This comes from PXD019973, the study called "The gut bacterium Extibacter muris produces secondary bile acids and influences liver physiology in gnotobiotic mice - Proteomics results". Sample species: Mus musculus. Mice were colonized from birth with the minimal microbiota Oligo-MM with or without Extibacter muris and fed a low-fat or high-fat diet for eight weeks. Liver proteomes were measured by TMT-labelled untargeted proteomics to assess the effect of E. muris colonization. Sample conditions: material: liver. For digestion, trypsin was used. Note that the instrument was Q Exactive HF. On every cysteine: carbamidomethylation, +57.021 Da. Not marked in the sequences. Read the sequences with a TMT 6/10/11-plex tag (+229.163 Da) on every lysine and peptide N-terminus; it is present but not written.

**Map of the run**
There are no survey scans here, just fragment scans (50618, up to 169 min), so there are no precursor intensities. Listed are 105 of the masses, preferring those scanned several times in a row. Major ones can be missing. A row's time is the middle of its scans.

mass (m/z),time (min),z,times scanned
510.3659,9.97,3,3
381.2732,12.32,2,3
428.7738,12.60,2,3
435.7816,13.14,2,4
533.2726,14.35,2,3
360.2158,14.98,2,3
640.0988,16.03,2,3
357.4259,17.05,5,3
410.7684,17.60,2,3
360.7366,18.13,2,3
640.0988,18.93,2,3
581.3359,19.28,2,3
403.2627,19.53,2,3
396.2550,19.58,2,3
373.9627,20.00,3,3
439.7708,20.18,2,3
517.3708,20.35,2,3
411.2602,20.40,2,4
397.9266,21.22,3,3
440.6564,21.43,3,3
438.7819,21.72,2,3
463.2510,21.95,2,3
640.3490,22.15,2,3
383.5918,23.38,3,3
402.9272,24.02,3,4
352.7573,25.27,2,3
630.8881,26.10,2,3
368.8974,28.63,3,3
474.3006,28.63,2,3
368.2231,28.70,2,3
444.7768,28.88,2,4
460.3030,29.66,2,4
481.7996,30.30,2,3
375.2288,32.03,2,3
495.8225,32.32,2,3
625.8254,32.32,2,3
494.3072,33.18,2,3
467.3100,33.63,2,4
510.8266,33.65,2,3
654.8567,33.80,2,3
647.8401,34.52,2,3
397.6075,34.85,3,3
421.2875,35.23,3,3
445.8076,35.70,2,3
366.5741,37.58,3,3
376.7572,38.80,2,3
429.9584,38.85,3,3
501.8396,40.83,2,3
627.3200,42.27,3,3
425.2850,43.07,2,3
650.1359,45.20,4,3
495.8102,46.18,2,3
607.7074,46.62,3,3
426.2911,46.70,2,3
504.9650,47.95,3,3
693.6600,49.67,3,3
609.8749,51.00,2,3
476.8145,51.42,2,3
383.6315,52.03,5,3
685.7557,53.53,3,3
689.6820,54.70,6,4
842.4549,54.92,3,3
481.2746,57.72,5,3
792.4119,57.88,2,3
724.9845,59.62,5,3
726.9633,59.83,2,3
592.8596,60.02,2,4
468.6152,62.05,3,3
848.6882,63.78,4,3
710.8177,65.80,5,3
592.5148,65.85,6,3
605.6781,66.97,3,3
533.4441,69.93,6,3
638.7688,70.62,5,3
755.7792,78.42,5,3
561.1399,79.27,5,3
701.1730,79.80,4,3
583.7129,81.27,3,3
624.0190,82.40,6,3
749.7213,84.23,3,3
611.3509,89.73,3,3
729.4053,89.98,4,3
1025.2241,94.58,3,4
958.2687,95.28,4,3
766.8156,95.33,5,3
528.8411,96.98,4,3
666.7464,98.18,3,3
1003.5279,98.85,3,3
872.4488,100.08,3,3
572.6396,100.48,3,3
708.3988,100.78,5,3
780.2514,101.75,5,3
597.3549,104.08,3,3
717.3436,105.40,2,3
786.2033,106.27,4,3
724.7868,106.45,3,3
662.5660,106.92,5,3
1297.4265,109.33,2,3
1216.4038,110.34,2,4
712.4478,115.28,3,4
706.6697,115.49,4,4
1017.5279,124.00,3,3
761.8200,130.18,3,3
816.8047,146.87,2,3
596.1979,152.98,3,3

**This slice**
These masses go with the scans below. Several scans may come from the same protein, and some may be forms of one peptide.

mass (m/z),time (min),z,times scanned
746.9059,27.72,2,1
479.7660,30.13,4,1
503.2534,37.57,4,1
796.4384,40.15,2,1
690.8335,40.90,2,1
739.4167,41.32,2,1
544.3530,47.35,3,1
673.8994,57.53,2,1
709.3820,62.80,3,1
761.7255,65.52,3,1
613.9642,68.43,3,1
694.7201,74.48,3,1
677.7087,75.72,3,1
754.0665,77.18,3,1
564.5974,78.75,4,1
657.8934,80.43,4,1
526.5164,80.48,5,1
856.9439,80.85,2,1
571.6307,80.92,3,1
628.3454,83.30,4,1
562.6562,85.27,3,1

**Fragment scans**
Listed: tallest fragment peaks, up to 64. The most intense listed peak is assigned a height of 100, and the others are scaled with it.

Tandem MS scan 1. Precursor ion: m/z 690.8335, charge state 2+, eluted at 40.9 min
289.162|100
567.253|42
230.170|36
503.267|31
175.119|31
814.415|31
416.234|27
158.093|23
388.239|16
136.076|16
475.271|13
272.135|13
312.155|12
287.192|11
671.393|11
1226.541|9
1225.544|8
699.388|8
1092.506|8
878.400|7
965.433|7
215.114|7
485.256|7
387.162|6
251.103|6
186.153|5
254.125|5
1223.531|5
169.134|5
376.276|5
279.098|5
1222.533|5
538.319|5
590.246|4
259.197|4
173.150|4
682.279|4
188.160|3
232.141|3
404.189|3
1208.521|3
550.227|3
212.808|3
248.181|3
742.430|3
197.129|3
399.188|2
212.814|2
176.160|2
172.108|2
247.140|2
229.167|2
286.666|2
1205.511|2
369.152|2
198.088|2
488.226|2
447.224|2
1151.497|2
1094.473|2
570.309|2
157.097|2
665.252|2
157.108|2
Interpretation: GESPVDYDGGR 0.99
From: Protein disulfide-isomerase A6 (Pdia6, Q922R8)
Labelled peaks: 136.076 is Y immonium, 157.108 is y1-H2O, 158.093 is y1-NH3, 169.134 is internal-PV-CO, 175.119 is y1, 197.129 is internal-PV, 215.114 is y2-NH3, 230.170 is tag ion, 232.141 is y2, 251.103 is internal-DY-CO, 259.197 is a1, 272.135 is y3-NH3, 279.098 is internal-DY, 287.192 is b1, 289.162 is y3, 312.155 is internal-PVD, 387.162 is y4-NH3, 388.239 is a2, 399.188 is internal-SPVD, 404.189 is y4, 416.234 is b2, 475.271 is a3, 485.256 is b3-H2O, 503.267 is b3, 550.227 is y5-NH3, 567.253 is y5, 590.246 is internal-PVDYD, 665.252 is y6-NH3, 671.393 is a5, 682.279 is y6, 699.388 is b5, 814.415 is b6, 878.400 is y8, 965.433 is y9, 1092.506 is b8, 1094.473 is y10

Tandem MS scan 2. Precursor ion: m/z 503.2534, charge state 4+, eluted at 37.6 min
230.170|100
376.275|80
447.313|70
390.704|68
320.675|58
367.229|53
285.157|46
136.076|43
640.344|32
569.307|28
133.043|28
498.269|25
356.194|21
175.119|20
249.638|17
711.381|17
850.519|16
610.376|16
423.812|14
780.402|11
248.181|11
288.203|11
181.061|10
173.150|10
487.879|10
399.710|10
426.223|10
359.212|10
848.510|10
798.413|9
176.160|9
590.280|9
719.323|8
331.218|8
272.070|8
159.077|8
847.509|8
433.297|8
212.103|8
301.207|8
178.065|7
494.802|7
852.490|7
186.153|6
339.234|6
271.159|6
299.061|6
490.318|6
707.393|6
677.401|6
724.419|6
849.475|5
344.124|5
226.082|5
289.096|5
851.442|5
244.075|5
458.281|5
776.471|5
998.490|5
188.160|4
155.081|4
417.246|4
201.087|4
Interpretation: HMAAASAECQNYAK 0.99
From: Ribosome-binding protein 1 (Rrbp1, Q99PL5)
Labelled peaks: 133.043 is C(cam) immonium, 136.076 is Y immonium, 159.077 is internal-AS, 201.087 is internal-AE, 230.170 is tag ion, 249.638 is b2^2, 285.157 is b3^2, 289.096 is internal-CQ, 320.675 is b4^2, 339.234 is a1, 356.194 is b5^2, 367.229 is b1, 376.275 is y1, 390.704 is b6-H2O^2, 399.710 is b6^2, 426.223 is b7-H2O^2, 447.313 is y2, 498.269 is b2, 569.307 is b3, 610.376 is y3, 640.344 is b4, 707.393 is y4-NH3, 711.381 is b5, 724.419 is y4, 780.402 is b6-H2O, 798.413 is b6, 851.442 is b7-H2O, 998.490 is b8

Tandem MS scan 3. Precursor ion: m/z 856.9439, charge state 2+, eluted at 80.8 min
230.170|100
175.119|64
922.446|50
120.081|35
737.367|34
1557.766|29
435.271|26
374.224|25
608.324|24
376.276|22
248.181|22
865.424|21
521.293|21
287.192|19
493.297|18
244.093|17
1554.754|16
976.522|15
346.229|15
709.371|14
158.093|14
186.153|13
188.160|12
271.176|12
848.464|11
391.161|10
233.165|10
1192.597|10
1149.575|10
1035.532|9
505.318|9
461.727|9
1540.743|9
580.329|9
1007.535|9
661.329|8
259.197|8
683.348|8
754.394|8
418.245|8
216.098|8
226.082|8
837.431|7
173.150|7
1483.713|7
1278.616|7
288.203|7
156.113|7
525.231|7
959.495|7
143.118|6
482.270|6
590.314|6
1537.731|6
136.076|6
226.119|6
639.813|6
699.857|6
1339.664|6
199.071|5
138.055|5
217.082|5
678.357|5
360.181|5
Interpretation: GSFSEQGINEFLR 0.99
From: Protein disulfide-isomerase A6 (Pdia6, Q922R8)
Labelled peaks: 120.081 is F immonium, 158.093 is y1-NH3, 175.119 is y1, 199.071 is internal-SE-H2O, 216.098 is internal-NE-CO, 217.082 is internal-SE, 226.082 is internal-NE-H2O, 230.170 is tag ion, 244.093 is internal-NE, 259.197 is a1, 271.176 is y2-NH3, 287.192 is b1, 288.203 is y2, 346.229 is a2, 374.224 is b2, 391.161 is internal-NEF, 418.245 is y3-NH3, 435.271 is y3, 493.297 is a3, 521.293 is b3, 580.329 is a4, 590.314 is b4-H2O, 608.324 is b4, 661.329 is y5-NH3, 678.357 is y5, 709.371 is a5, 737.367 is b5, 837.431 is a6, 848.464 is y7, 865.424 is b6, 922.446 is b7, 959.495 is y8-NH3, 976.522 is y8, 1007.535 is a8, 1035.532 is b8, 1149.575 is b9, 1192.597 is y10, 1278.616 is b10, 1339.664 is y11

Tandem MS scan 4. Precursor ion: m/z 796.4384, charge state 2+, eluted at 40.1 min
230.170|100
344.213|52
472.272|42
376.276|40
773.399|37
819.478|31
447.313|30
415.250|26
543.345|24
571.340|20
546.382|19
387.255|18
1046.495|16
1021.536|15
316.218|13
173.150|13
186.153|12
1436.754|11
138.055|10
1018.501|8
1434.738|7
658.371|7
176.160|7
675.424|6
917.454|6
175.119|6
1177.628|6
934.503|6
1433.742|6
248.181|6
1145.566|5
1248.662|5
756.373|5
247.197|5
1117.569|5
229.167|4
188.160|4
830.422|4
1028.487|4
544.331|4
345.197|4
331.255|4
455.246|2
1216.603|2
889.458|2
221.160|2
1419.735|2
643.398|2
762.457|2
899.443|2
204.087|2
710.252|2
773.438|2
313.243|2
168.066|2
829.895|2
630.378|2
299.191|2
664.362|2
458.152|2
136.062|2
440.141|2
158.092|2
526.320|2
Interpretation: NAGVSDGSEVAK 0.99
From: Adenosine 5'-monophosphoramidase HINT2 (Hint2, Q9D0S9)
Labelled peaks: 230.170 is tag ion, 316.218 is a1, 344.213 is b1, 376.276 is y1, 387.255 is a2, 415.250 is b2, 447.313 is y2, 455.246 is b3-NH3, 472.272 is b3, 543.345 is a4, 546.382 is y3, 571.340 is b4, 630.378 is a5, 658.371 is b5, 675.424 is y4, 756.373 is b6-NH3, 762.457 is y5, 773.399 is b6, 819.478 is y6, 830.422 is b7, 889.458 is a8, 899.443 is b8-H2O, 917.454 is b8, 934.503 is y7, 1018.501 is a9, 1021.536 is y8, 1028.487 is b9-H2O, 1046.495 is b9, 1117.569 is a10, 1145.566 is b10, 1177.628 is y10, 1216.603 is b11, 1248.662 is y11

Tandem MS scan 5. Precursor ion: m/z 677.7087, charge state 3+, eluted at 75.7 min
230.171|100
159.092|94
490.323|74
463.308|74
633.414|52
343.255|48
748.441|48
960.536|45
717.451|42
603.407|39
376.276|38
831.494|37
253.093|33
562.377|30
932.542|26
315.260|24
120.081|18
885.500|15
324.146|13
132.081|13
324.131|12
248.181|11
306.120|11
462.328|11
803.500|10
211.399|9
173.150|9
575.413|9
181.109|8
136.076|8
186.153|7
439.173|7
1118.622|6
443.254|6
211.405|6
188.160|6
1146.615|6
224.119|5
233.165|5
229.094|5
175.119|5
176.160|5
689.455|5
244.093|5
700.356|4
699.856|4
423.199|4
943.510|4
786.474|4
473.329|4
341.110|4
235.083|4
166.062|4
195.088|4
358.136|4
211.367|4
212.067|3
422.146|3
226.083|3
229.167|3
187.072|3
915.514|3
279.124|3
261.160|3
Interpretation: LFINNEWHDAVSK 0.99
From: Aldehyde dehydrogenase X, mitochondrial (Aldh1b1, Q9CZS1)
Labelled peaks: 120.081 is F immonium, 159.092 is W immonium, 187.072 is internal-DA, 226.083 is internal-NE-H2O, 229.094 is internal-NN, 230.171 is tag ion, 233.165 is internal-FI-CO, 244.093 is internal-NE, 253.093 is internal-HD, 261.160 is internal-FI, 315.260 is a1, 324.131 is internal-HDA, 324.146 is internal-WH, 343.255 is b1, 358.136 is internal-NNE, 376.276 is y1, 423.199 is internal-HDAV, 439.173 is internal-WHD, 443.254 is y6^2, 462.328 is a2, 463.308 is y2, 490.323 is b2, 562.377 is y3, 575.413 is a3, 603.407 is b3, 633.414 is y4, 689.455 is a4, 699.856 is b9^2, 700.356 is b9^2 iso1, 717.451 is b4, 748.441 is y5, 803.500 is a5, 831.494 is b5, 885.500 is y6, 932.542 is a6, 943.510 is b6-NH3, 960.536 is b6, 1118.622 is a7, 1146.615 is b7

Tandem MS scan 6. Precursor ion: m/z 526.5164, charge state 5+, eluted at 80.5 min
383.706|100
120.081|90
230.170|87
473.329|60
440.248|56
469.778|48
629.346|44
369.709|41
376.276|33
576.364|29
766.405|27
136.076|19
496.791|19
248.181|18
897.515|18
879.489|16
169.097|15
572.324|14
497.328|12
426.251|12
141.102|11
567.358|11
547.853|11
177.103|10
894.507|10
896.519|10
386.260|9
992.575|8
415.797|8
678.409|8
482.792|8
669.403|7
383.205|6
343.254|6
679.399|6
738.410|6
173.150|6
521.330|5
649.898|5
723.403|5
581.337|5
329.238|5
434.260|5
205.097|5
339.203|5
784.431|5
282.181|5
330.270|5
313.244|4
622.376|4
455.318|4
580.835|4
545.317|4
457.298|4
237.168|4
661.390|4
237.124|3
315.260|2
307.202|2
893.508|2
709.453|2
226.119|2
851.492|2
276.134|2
Interpretation: LNDGHLIPALGFGTYKPK 0.99
From: Aldo-keto reductase family 1 member C13 (Akr1c13, Q8VC28)
Labelled peaks: 120.081 is F immonium, 136.076 is Y immonium, 141.102 is internal-PA-CO, 169.097 is internal-PA, 177.103 is internal-GF-CO, 205.097 is internal-GF, 230.170 is tag ion, 237.168 is y2^2, 282.181 is internal-IPA, 315.260 is a1, 339.203 is internal-PALG, 343.254 is b1, 376.276 is y1, 383.706 is b5^2, 415.797 is y3^2, 440.248 is b6^2, 455.318 is y2-H2O, 457.298 is b2, 473.329 is y2, 496.791 is b7^2, 497.328 is y4^2, 521.330 is internal-YK, 545.317 is b8^2, 547.853 is y5^2, 567.358 is y6-H2O^2, 572.324 is b3, 576.364 is y6^2, 580.835 is b9^2, 581.337 is b9^2 iso1, 622.376 is internal-TYK, 629.346 is b4, 649.898 is y7^2, 669.403 is y8-H2O^2, 678.409 is y8^2, 679.399 is internal-GTYK, 738.410 is a5, 766.405 is b5, 851.492 is a6, 879.489 is b6, 992.575 is b7

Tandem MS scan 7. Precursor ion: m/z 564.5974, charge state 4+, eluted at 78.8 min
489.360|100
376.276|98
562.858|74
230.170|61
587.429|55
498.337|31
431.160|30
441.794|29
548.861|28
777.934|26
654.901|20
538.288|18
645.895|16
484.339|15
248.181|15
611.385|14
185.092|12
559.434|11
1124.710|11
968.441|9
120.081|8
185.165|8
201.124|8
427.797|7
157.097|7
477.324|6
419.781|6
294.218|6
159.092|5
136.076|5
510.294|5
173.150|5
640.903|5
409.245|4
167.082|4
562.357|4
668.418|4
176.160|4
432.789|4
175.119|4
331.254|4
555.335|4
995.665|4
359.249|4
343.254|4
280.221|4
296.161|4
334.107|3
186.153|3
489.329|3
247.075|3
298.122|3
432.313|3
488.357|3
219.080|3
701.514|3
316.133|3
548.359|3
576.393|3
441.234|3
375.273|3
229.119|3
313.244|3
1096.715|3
Interpretation: KPPTLEPSMDIVLK 0.99
From: Ribosome-binding protein 1 (Rrbp1, Q99PL5)
Labelled peaks: 157.097 is internal-PS-CO, 167.082 is internal-PS-H2O, 185.092 is internal-PS, 201.124 is internal-DI-CO, 219.080 is internal-SM, 229.119 is internal-DI, 230.170 is tag ion, 247.075 is internal-MD, 294.218 is b1^2, 296.161 is internal-PPT, 298.122 is internal-PSM-H2O, 316.133 is internal-PSM, 334.107 is internal-SMD, 359.249 is y1-NH3, 376.276 is y1, 409.245 is internal-PPTL, 431.160 is internal-PSMD, 432.789 is b4-H2O^2, 441.234 is internal-PTLE, 441.794 is b4^2, 489.329 is b5-H2O^2, 489.360 is y2, 498.337 is b5^2, 538.288 is internal-PPTLE, 559.434 is a1, 562.858 is b6^2, 587.429 is b1, 611.385 is b7^2, 645.895 is b8-H2O^2, 654.901 is b8^2, 701.514 is y4, 777.934 is b10^2, 995.665 is b5, 1096.715 is a6, 1124.710 is b6

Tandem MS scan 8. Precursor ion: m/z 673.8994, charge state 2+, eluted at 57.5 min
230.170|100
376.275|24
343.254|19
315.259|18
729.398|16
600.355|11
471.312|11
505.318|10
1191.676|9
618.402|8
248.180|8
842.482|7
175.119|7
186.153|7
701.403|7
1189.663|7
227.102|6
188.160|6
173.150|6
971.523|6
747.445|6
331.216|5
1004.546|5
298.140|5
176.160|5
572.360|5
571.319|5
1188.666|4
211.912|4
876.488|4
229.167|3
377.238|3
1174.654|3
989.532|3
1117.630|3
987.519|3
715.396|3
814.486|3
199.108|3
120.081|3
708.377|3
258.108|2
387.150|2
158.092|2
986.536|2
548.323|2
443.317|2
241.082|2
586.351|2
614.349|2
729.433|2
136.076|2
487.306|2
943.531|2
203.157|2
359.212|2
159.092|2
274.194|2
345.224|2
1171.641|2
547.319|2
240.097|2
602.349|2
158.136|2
Interpretation: IQEELEK 0.98
From: Ribosome-binding protein 1 (Rrbp1, Q99PL5) (or a close relative)
Labelled peaks: 230.170 is tag ion, 315.259 is a1, 343.254 is b1, 376.275 is y1, 387.150 is internal-QEE, 443.317 is a2, 471.312 is b2, 487.306 is y2-H2O, 505.318 is y2, 572.360 is a3, 600.355 is b3, 618.402 is y3, 701.403 is a4, 729.398 is b4, 729.433 is y4-H2O, 747.445 is y4, 814.486 is a5, 842.482 is b5, 876.488 is y5, 943.531 is a6, 971.523 is b6, 986.536 is y6-H2O, 987.519 is y6-NH3, 1004.546 is y6

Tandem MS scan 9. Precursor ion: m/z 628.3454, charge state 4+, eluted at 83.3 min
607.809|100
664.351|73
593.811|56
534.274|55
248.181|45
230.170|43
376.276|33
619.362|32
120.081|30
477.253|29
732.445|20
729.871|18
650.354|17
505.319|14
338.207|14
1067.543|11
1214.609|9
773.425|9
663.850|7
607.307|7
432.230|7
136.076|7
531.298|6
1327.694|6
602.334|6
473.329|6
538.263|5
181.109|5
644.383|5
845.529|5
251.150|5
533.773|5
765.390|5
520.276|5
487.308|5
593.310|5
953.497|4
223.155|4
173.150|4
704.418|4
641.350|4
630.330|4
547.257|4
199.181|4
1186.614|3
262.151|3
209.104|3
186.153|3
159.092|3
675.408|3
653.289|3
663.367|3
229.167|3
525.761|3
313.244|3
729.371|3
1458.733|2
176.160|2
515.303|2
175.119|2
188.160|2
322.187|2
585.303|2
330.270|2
Interpretation: no peptide assigned

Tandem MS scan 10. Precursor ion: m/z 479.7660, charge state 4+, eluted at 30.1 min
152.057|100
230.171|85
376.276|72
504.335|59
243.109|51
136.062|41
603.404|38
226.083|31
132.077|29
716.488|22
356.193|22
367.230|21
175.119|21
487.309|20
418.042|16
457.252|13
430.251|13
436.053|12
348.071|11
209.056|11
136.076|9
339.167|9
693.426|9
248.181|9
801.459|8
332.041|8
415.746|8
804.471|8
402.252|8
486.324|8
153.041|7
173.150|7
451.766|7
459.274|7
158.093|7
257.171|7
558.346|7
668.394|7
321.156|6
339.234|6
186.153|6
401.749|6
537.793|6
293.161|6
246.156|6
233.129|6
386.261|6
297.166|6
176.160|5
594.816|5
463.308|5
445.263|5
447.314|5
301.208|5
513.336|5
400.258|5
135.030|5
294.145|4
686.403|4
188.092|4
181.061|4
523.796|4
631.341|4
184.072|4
Interpretation: AEVRPYENTNHK 0.90
From: Palmdelphin (Palmd, Q9JHU2)
Labelled peaks: 136.076 is Y immonium, 230.171 is tag ion, 257.171 is y2^2, 301.208 is b1, 376.276 is y1, 402.252 is a2, 430.251 is b2, 513.336 is y2, 537.793 is b7^2, 594.816 is b8^2, 668.394 is b4-NH3

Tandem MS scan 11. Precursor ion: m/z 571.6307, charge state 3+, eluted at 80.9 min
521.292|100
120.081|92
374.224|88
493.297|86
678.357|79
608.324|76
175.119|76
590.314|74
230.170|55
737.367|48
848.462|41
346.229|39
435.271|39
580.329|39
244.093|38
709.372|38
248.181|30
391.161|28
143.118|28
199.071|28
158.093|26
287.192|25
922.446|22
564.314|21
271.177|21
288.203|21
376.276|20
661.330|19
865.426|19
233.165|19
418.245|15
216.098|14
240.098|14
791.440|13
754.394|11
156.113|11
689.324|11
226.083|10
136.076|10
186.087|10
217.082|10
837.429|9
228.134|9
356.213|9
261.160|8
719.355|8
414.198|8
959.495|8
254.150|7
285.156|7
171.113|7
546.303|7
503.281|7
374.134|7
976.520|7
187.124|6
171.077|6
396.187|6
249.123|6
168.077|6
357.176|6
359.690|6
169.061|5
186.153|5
Same neutral mass as scan 3, at another charge and at about the same time. Recurring here: that scan's b6, b7, y1, y2, y3, y5, y7 and y8.
Interpretation: GSFSEQGINEFLR 0.99
From: Protein disulfide-isomerase A6 (Pdia6, Q922R8)
Labelled peaks: 120.081 is F immonium, 143.118 is internal-GI-CO, 158.093 is y1-NH3, 171.113 is internal-GI, 175.119 is y1, 186.087 is internal-QG, 199.071 is internal-SE-H2O, 216.098 is internal-NE-CO, 217.082 is internal-SE, 226.083 is internal-NE-H2O, 228.134 is internal-IN, 230.170 is tag ion, 233.165 is internal-FL-CO, 244.093 is internal-NE, 261.160 is internal-FL, 271.177 is y2-NH3, 285.156 is internal-GIN, 287.192 is b1, 288.203 is y2, 346.229 is a2, 356.213 is b2-H2O, 357.176 is internal-INE, 374.224 is b2, 391.161 is internal-NEF, 414.198 is internal-GINE, 418.245 is y3-NH3, 435.271 is y3, 493.297 is a3, 503.281 is b3-H2O, 521.292 is b3, 546.303 is y4-H2O, 564.314 is y4, 580.329 is a4, 590.314 is b4-H2O, 608.324 is b4, 661.330 is y5-NH3, 678.357 is y5, 709.372 is a5, 719.355 is b5-H2O, 737.367 is b5, 791.440 is y6, 837.429 is a6, 848.462 is y7, 865.426 is b6, 922.446 is b7, 959.495 is y8-NH3, 976.520 is y8

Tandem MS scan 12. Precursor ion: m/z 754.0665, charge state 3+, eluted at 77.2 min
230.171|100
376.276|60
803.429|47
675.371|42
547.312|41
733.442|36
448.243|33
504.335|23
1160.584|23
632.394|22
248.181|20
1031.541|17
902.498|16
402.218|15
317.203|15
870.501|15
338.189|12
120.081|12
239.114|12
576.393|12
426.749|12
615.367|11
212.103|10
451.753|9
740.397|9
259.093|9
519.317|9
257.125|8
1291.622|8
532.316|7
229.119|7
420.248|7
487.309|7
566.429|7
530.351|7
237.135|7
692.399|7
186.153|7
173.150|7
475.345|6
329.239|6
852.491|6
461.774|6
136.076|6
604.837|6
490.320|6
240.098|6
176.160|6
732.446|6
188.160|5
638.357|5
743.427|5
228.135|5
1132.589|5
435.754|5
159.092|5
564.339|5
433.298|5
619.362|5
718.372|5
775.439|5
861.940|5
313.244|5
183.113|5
Interpretation: SMVQQVEEMVHTQQK 0.99
From: Palmdelphin (Palmd, Q9JHU2)
Labelled peaks: 228.135 is internal-VQ, 229.119 is internal-VE, 230.171 is tag ion, 237.135 is internal-VH, 239.114 is internal-HT, 257.125 is internal-QQ, 259.093 is internal-EE, 317.203 is b1, 376.276 is y1, 420.248 is a2, 426.749 is y5-H2O^2, 435.754 is y5^2, 448.243 is b2, 487.309 is y2-NH3, 504.335 is y2, 519.317 is a3, 547.312 is b3, 615.367 is y3-NH3, 632.394 is y3, 675.371 is b4, 733.442 is y4, 775.439 is a5, 803.429 is b5, 852.491 is y5-H2O, 870.501 is y5, 902.498 is b6, 1031.541 is b7, 1132.589 is a8, 1160.584 is b8, 1291.622 is b9

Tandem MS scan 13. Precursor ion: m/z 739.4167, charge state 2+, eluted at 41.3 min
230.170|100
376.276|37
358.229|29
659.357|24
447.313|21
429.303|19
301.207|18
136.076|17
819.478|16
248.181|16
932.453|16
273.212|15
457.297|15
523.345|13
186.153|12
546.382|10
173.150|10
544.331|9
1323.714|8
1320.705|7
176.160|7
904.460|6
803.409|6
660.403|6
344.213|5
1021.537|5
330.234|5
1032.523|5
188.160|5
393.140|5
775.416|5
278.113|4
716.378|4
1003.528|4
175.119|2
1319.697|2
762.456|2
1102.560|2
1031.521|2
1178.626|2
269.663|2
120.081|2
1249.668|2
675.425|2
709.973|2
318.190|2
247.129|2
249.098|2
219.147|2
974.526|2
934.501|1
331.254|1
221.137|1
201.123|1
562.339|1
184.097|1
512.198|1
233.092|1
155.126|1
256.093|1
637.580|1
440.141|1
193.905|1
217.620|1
Compared with scan 4, this peptide measures about 114.04 Da lighter. The peaks in common include scan 4's y1, y2, y3, y4, y5, y6, y7 and y8. Moved by the same mass: that scan's b2 to 301.207 (b1 here), b3 to 358.229 (b2 here), b4 to 457.297 (b3 here), b5 to 544.331 (b4 here), b6 to 659.357 (b5 here).
Interpretation: AGVSDGSEVAK 0.99
From: Adenosine 5'-monophosphoramidase HINT2 (Hint2, Q9D0S9)
Labelled peaks: 230.170 is tag ion, 273.212 is a1, 301.207 is b1, 330.234 is a2, 358.229 is b2, 376.276 is y1, 429.303 is a3, 447.313 is y2, 457.297 is b3, 544.331 is b4, 546.382 is y3, 659.357 is b5, 675.425 is y4, 716.378 is b6, 762.456 is y5, 775.416 is a7, 803.409 is b7, 819.478 is y6, 904.460 is a8, 932.453 is b8, 934.501 is y7, 1003.528 is y8-H2O, 1021.537 is y8, 1031.521 is b9, 1102.560 is b10

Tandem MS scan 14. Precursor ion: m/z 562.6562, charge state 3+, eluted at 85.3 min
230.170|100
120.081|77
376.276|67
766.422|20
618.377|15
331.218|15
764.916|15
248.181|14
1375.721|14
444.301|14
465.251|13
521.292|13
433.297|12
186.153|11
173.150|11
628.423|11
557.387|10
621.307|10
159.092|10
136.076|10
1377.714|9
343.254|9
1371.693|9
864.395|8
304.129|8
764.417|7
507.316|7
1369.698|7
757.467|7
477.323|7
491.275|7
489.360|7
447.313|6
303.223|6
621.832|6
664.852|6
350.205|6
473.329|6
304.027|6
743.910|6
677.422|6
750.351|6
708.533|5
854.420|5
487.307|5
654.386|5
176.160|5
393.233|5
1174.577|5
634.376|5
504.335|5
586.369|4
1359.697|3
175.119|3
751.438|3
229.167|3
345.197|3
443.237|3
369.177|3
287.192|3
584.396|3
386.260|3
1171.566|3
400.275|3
Interpretation: TILAETEGMLK, carrying a sodium ion in place of a proton (+21.982 Da) at an undetermined site 0.90
From: Ribosome-binding protein 1 (Rrbp1, Q99PL5)
Labelled peaks: 230.170 is tag ion, 303.223 is a1, 331.218 is b1, 376.276 is y1, 444.301 is b2, 465.251 is y6^2, 489.360 is y2, 557.387 is b3, 621.832 is y9^2, 628.423 is b4, 677.422 is y4, 757.467 is b5

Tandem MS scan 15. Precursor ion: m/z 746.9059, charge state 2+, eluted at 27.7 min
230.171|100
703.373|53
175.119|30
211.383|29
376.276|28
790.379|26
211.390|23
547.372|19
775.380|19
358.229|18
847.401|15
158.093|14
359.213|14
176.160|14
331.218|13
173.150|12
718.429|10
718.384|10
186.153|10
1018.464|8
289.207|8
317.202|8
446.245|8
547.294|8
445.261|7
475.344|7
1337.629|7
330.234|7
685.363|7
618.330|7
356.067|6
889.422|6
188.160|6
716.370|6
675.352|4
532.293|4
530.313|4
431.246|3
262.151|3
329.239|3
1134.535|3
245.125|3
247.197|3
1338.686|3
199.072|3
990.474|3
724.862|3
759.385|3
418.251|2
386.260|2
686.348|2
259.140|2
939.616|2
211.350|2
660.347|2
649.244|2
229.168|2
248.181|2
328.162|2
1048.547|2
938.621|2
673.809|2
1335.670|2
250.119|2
Interpretation: QSSQDNEVK 0.99
From: Peptidyl-prolyl cis-trans isomerase G (Ppig, A2AR02)
Labelled peaks: 230.171 is tag ion, 330.234 is a1, 358.229 is b1, 376.276 is y1, 445.261 is b2, 475.344 is y2, 532.293 is b3, 660.347 is b4, 718.429 is y4, 775.380 is b5, 889.422 is b6, 990.474 is a7, 1018.464 is b7, 1048.547 is y7

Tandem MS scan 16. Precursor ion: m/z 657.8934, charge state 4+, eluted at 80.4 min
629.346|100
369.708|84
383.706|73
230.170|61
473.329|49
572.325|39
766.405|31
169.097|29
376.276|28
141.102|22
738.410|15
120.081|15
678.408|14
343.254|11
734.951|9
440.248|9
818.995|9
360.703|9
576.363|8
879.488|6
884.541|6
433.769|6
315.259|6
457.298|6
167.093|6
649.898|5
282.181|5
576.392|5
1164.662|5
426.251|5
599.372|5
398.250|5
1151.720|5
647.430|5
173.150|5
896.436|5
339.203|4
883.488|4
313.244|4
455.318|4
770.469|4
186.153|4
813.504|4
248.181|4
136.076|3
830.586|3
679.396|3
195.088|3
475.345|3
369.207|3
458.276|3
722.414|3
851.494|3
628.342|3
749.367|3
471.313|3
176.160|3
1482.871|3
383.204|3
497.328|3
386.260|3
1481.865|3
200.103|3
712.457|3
The same neutral mass as scan 6, at another charge and at about the same time. Recurring here: scan 6's b6, b6^2, y1, y2, y4^2, y6^2, y7^2 and y8^2.
Interpretation: LNDGHLIPALGFGTYKPK 0.99
From: Aldo-keto reductase family 1 member C13 (Akr1c13, Q8VC28)
Labelled peaks: 120.081 is F immonium, 136.076 is Y immonium, 141.102 is internal-PA-CO, 167.093 is internal-GH-CO, 169.097 is internal-PA, 195.088 is internal-GH, 230.170 is tag ion, 282.181 is internal-IPA, 315.259 is a1, 339.203 is internal-PALG, 343.254 is b1, 376.276 is y1, 383.706 is b5^2, 440.248 is b6^2, 455.318 is y2-H2O, 457.298 is b2, 473.329 is y2, 497.328 is y4^2, 572.325 is b3, 576.363 is y6^2, 629.346 is b4, 649.898 is y7^2, 678.408 is y8^2, 679.396 is internal-GTYK, 734.951 is y9^2, 738.410 is a5, 766.405 is b5, 770.469 is y10^2, 818.995 is y11^2, 830.586 is y3, 851.494 is a6, 879.488 is b6, 1151.720 is y6

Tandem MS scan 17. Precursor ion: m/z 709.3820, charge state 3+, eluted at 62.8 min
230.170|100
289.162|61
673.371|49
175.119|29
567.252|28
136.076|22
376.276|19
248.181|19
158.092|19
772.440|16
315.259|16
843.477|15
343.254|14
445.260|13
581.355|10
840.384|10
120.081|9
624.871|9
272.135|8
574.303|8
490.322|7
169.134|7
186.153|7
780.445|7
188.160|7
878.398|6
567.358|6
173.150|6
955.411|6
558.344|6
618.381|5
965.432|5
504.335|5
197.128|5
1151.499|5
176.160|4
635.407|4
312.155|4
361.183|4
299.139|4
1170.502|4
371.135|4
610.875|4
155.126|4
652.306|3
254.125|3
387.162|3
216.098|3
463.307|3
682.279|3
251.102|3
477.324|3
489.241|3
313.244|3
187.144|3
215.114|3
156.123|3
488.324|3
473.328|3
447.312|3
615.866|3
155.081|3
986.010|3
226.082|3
Relative to scan 1, this peptide measures about 745.47 Da heavier. Shared peaks include that scan's y1, y3, y5, y6, y8 and y9.
Interpretation: IFQKGESPVDYDGGR 0.99
From: Protein disulfide-isomerase A6 (Pdia6, Q922R8)
Labelled peaks: 120.081 is F immonium, 136.076 is Y immonium, 158.092 is y1-NH3, 169.134 is internal-PV-CO, 175.119 is y1, 197.128 is internal-PV, 215.114 is y2-NH3, 230.170 is tag ion, 272.135 is y3-NH3, 289.162 is y3, 312.155 is internal-PVD, 315.259 is a1, 343.254 is b1, 387.162 is y4-NH3, 488.324 is b4^2, 490.322 is b2, 567.252 is y5, 581.355 is b6^2, 615.866 is b7-H2O^2, 618.381 is b3, 624.871 is b7^2, 682.279 is y6, 780.445 is b10^2, 878.398 is y8, 965.432 is y9, 1151.499 is y11

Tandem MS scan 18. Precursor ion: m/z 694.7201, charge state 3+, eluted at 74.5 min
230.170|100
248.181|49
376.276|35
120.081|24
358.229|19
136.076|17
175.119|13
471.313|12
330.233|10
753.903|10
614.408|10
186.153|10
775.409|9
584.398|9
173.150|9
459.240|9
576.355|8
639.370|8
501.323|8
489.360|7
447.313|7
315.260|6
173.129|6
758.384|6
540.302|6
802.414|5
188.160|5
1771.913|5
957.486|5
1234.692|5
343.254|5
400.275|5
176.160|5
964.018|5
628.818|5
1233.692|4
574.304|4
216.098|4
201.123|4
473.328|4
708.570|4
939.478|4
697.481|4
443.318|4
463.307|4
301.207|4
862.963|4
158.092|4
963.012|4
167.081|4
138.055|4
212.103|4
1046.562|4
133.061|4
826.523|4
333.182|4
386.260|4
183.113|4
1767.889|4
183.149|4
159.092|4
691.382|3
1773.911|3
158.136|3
Interpretation: none found

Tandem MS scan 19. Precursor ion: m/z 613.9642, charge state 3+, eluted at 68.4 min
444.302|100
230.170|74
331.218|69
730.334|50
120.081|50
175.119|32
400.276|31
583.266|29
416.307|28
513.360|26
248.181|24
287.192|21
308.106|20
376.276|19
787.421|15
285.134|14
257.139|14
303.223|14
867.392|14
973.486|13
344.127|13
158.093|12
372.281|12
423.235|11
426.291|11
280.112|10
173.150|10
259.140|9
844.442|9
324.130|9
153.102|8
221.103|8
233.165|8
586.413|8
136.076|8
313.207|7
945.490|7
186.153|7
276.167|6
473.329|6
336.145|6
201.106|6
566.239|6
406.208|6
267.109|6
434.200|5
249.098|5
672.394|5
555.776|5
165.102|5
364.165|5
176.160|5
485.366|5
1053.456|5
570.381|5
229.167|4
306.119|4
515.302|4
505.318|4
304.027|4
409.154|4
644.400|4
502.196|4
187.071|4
Interpretation: TIPMDGEHFCFTR 0.99
From: Aldehyde dehydrogenase X, mitochondrial (Aldh1b1, Q9CZS1)
Labelled peaks: 120.081 is F immonium, 158.093 is y1-NH3, 175.119 is y1, 187.071 is internal-GE, 230.170 is tag ion, 249.098 is internal-EH-H2O, 257.139 is internal-HF-CO, 259.140 is y2-NH3, 267.109 is internal-EH, 276.167 is y2, 280.112 is internal-FC-CO, 285.134 is internal-HF, 303.223 is a1, 306.119 is internal-GEH-H2O, 308.106 is internal-FC, 324.130 is internal-GEH, 331.218 is b1, 344.127 is internal-PMD, 406.208 is y3-NH3, 409.154 is internal-CFT, 416.307 is a2, 423.235 is y3, 426.291 is b2-H2O, 434.200 is y6^2, 444.302 is b2, 513.360 is a3, 555.776 is b8^2, 566.239 is y4-NH3, 583.266 is y4, 644.400 is a4, 672.394 is b4, 730.334 is y5, 787.421 is b5, 844.442 is b6, 867.392 is y6, 945.490 is a7, 973.486 is b7, 1053.456 is y8

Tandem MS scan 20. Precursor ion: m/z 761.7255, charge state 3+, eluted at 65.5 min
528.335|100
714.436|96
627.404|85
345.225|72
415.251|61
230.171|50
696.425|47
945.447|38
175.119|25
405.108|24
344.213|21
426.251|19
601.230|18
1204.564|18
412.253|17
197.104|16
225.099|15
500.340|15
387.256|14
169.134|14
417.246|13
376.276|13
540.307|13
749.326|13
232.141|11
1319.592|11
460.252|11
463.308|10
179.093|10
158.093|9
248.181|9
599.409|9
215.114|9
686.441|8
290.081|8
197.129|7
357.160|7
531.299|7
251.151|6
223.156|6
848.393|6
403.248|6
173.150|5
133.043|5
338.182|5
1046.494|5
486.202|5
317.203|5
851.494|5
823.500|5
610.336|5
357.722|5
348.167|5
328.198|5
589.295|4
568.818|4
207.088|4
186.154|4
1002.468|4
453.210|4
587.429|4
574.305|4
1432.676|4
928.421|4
Interpretation: NALVSHLDGTTPVCEDIGR 0.99
From: Cytochrome b-c1 complex subunit 1, mitochondrial (Uqcrc1, Q9CZ13)
Labelled peaks: 133.043 is C(cam) immonium, 158.093 is y1-NH3, 169.134 is internal-PV-CO, 175.119 is y1, 197.104 is internal-SH-CO, 197.129 is internal-PV, 207.088 is internal-SH-H2O, 215.114 is y2-NH3, 223.156 is internal-HL-CO, 225.099 is internal-SH, 230.171 is tag ion, 232.141 is y2, 251.151 is internal-HL, 290.081 is internal-CE, 328.198 is y3-NH3, 338.182 is internal-SHL, 344.213 is b1, 345.225 is y3, 357.160 is internal-PVC, 387.256 is a2, 405.108 is internal-CED, 415.251 is b2, 417.246 is b6-H2O^2, 426.251 is b6^2, 453.210 is internal-SHLD, 460.252 is y4, 486.202 is internal-PVCE, 500.340 is a3, 528.335 is b3, 531.299 is b8-H2O^2, 540.307 is b8^2, 568.818 is b9^2, 589.295 is y5, 599.409 is a4, 601.230 is internal-PVCED, 610.336 is b10-H2O^2, 627.404 is b4, 686.441 is a5, 696.425 is b5-H2O, 714.436 is b5, 749.326 is y6, 823.500 is a6, 848.393 is y7, 851.494 is b6, 928.421 is y8-NH3, 945.447 is y8, 1046.494 is y9, 1204.564 is y11, 1319.592 is y12, 1432.676 is y13

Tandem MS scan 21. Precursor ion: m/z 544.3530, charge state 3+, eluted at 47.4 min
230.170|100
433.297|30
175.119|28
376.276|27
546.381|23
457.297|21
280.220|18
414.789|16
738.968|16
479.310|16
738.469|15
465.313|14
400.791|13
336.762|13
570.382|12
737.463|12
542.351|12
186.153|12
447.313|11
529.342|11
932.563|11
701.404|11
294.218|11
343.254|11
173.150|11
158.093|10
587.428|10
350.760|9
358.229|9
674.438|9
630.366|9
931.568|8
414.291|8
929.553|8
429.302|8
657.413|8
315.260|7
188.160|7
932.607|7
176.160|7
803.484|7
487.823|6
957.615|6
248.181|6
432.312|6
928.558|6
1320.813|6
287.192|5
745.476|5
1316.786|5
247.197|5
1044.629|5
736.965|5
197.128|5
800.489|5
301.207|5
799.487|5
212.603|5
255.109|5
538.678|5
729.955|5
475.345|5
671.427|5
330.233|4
Interpretation: KLQEQLGK 0.99
From: Ribosome-binding protein 1 (Rrbp1, Q99PL5)
Labelled peaks: 230.170 is tag ion, 294.218 is b1^2, 350.760 is b2^2, 376.276 is y1, 414.789 is b3^2, 433.297 is y2, 479.310 is b4^2, 538.678 is parent-NH3^3, 546.381 is y3, 587.428 is b1, 657.413 is y4-NH3, 674.438 is y4, 803.484 is y5, 957.615 is b4, 1044.629 is y7

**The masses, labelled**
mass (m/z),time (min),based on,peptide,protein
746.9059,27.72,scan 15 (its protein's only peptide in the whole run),QSSQDNEVK,Ppig (rests on one peptide)
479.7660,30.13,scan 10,AEVRPYENTNHK,Palmd
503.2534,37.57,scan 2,HMAAASAECQNYAK,Rrbp1
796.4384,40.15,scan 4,NAGVSDGSEVAK,Hint2
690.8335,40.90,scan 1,GESPVDYDGGR,Pdia6
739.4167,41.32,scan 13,AGVSDGSEVAK,Hint2
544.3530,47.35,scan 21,KLQEQLGK,Rrbp1
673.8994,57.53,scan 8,IQEELEK,Rrbp1 (or a close relative)
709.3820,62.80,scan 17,IFQKGESPVDYDGGR,Pdia6
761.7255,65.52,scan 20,NALVSHLDGTTPVCEDIGR,Uqcrc1
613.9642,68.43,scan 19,TIPMDGEHFCFTR,Aldh1b1
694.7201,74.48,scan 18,unknown,-
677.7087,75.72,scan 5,LFINNEWHDAVSK,Aldh1b1
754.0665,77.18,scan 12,SMVQQVEEMVHTQQK,Palmd
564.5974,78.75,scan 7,KPPTLEPSMDIVLK,Rrbp1
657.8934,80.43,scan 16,LNDGHLIPALGFGTYKPK,Akr1c13
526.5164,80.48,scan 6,LNDGHLIPALGFGTYKPK,Akr1c13
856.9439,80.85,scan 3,GSFSEQGINEFLR,Pdia6
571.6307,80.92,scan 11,GSFSEQGINEFLR,Pdia6
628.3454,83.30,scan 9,unknown,-
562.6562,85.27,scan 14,TILAETEGMLK + a sodium ion in place of a proton (+21.982 Da) (site open),Rrbp1

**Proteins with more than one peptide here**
- Scans 1, 3, 11 and 17: 3 peptides of Protein disulfide-isomerase A6 (Pdia6, Q922R8). These scans cover residues 242-256 and 374-386 of its 440 residues.
- Scans 2, 7, 8, 14 and 21: 5 peptides of Ribosome-binding protein 1 (Rrbp1, Q99PL5). These scans cover residues 1299-1312, 1332-1342, 1407-1420, 1520-1526 and 1585-1592 of its 1605 residues. 1 of the peptides could also come from a close relative.
- Scans 4 and 13: 2 peptides of Adenosine 5'-monophosphoramidase HINT2 (Hint2, Q9D0S9). These scans cover residues 31-42 of its 163 residues.
- Scans 5 and 19: 2 peptides of Aldehyde dehydrogenase X, mitochondrial (Aldh1b1, Q9CZS1). These scans cover residues 41-53 and 162-174 of its 519 residues.
- Scans 10 and 12: 2 peptides of Palmdelphin (Palmd, Q9JHU2). These scans cover residues 331-345 and 486-497 of its 551 residues.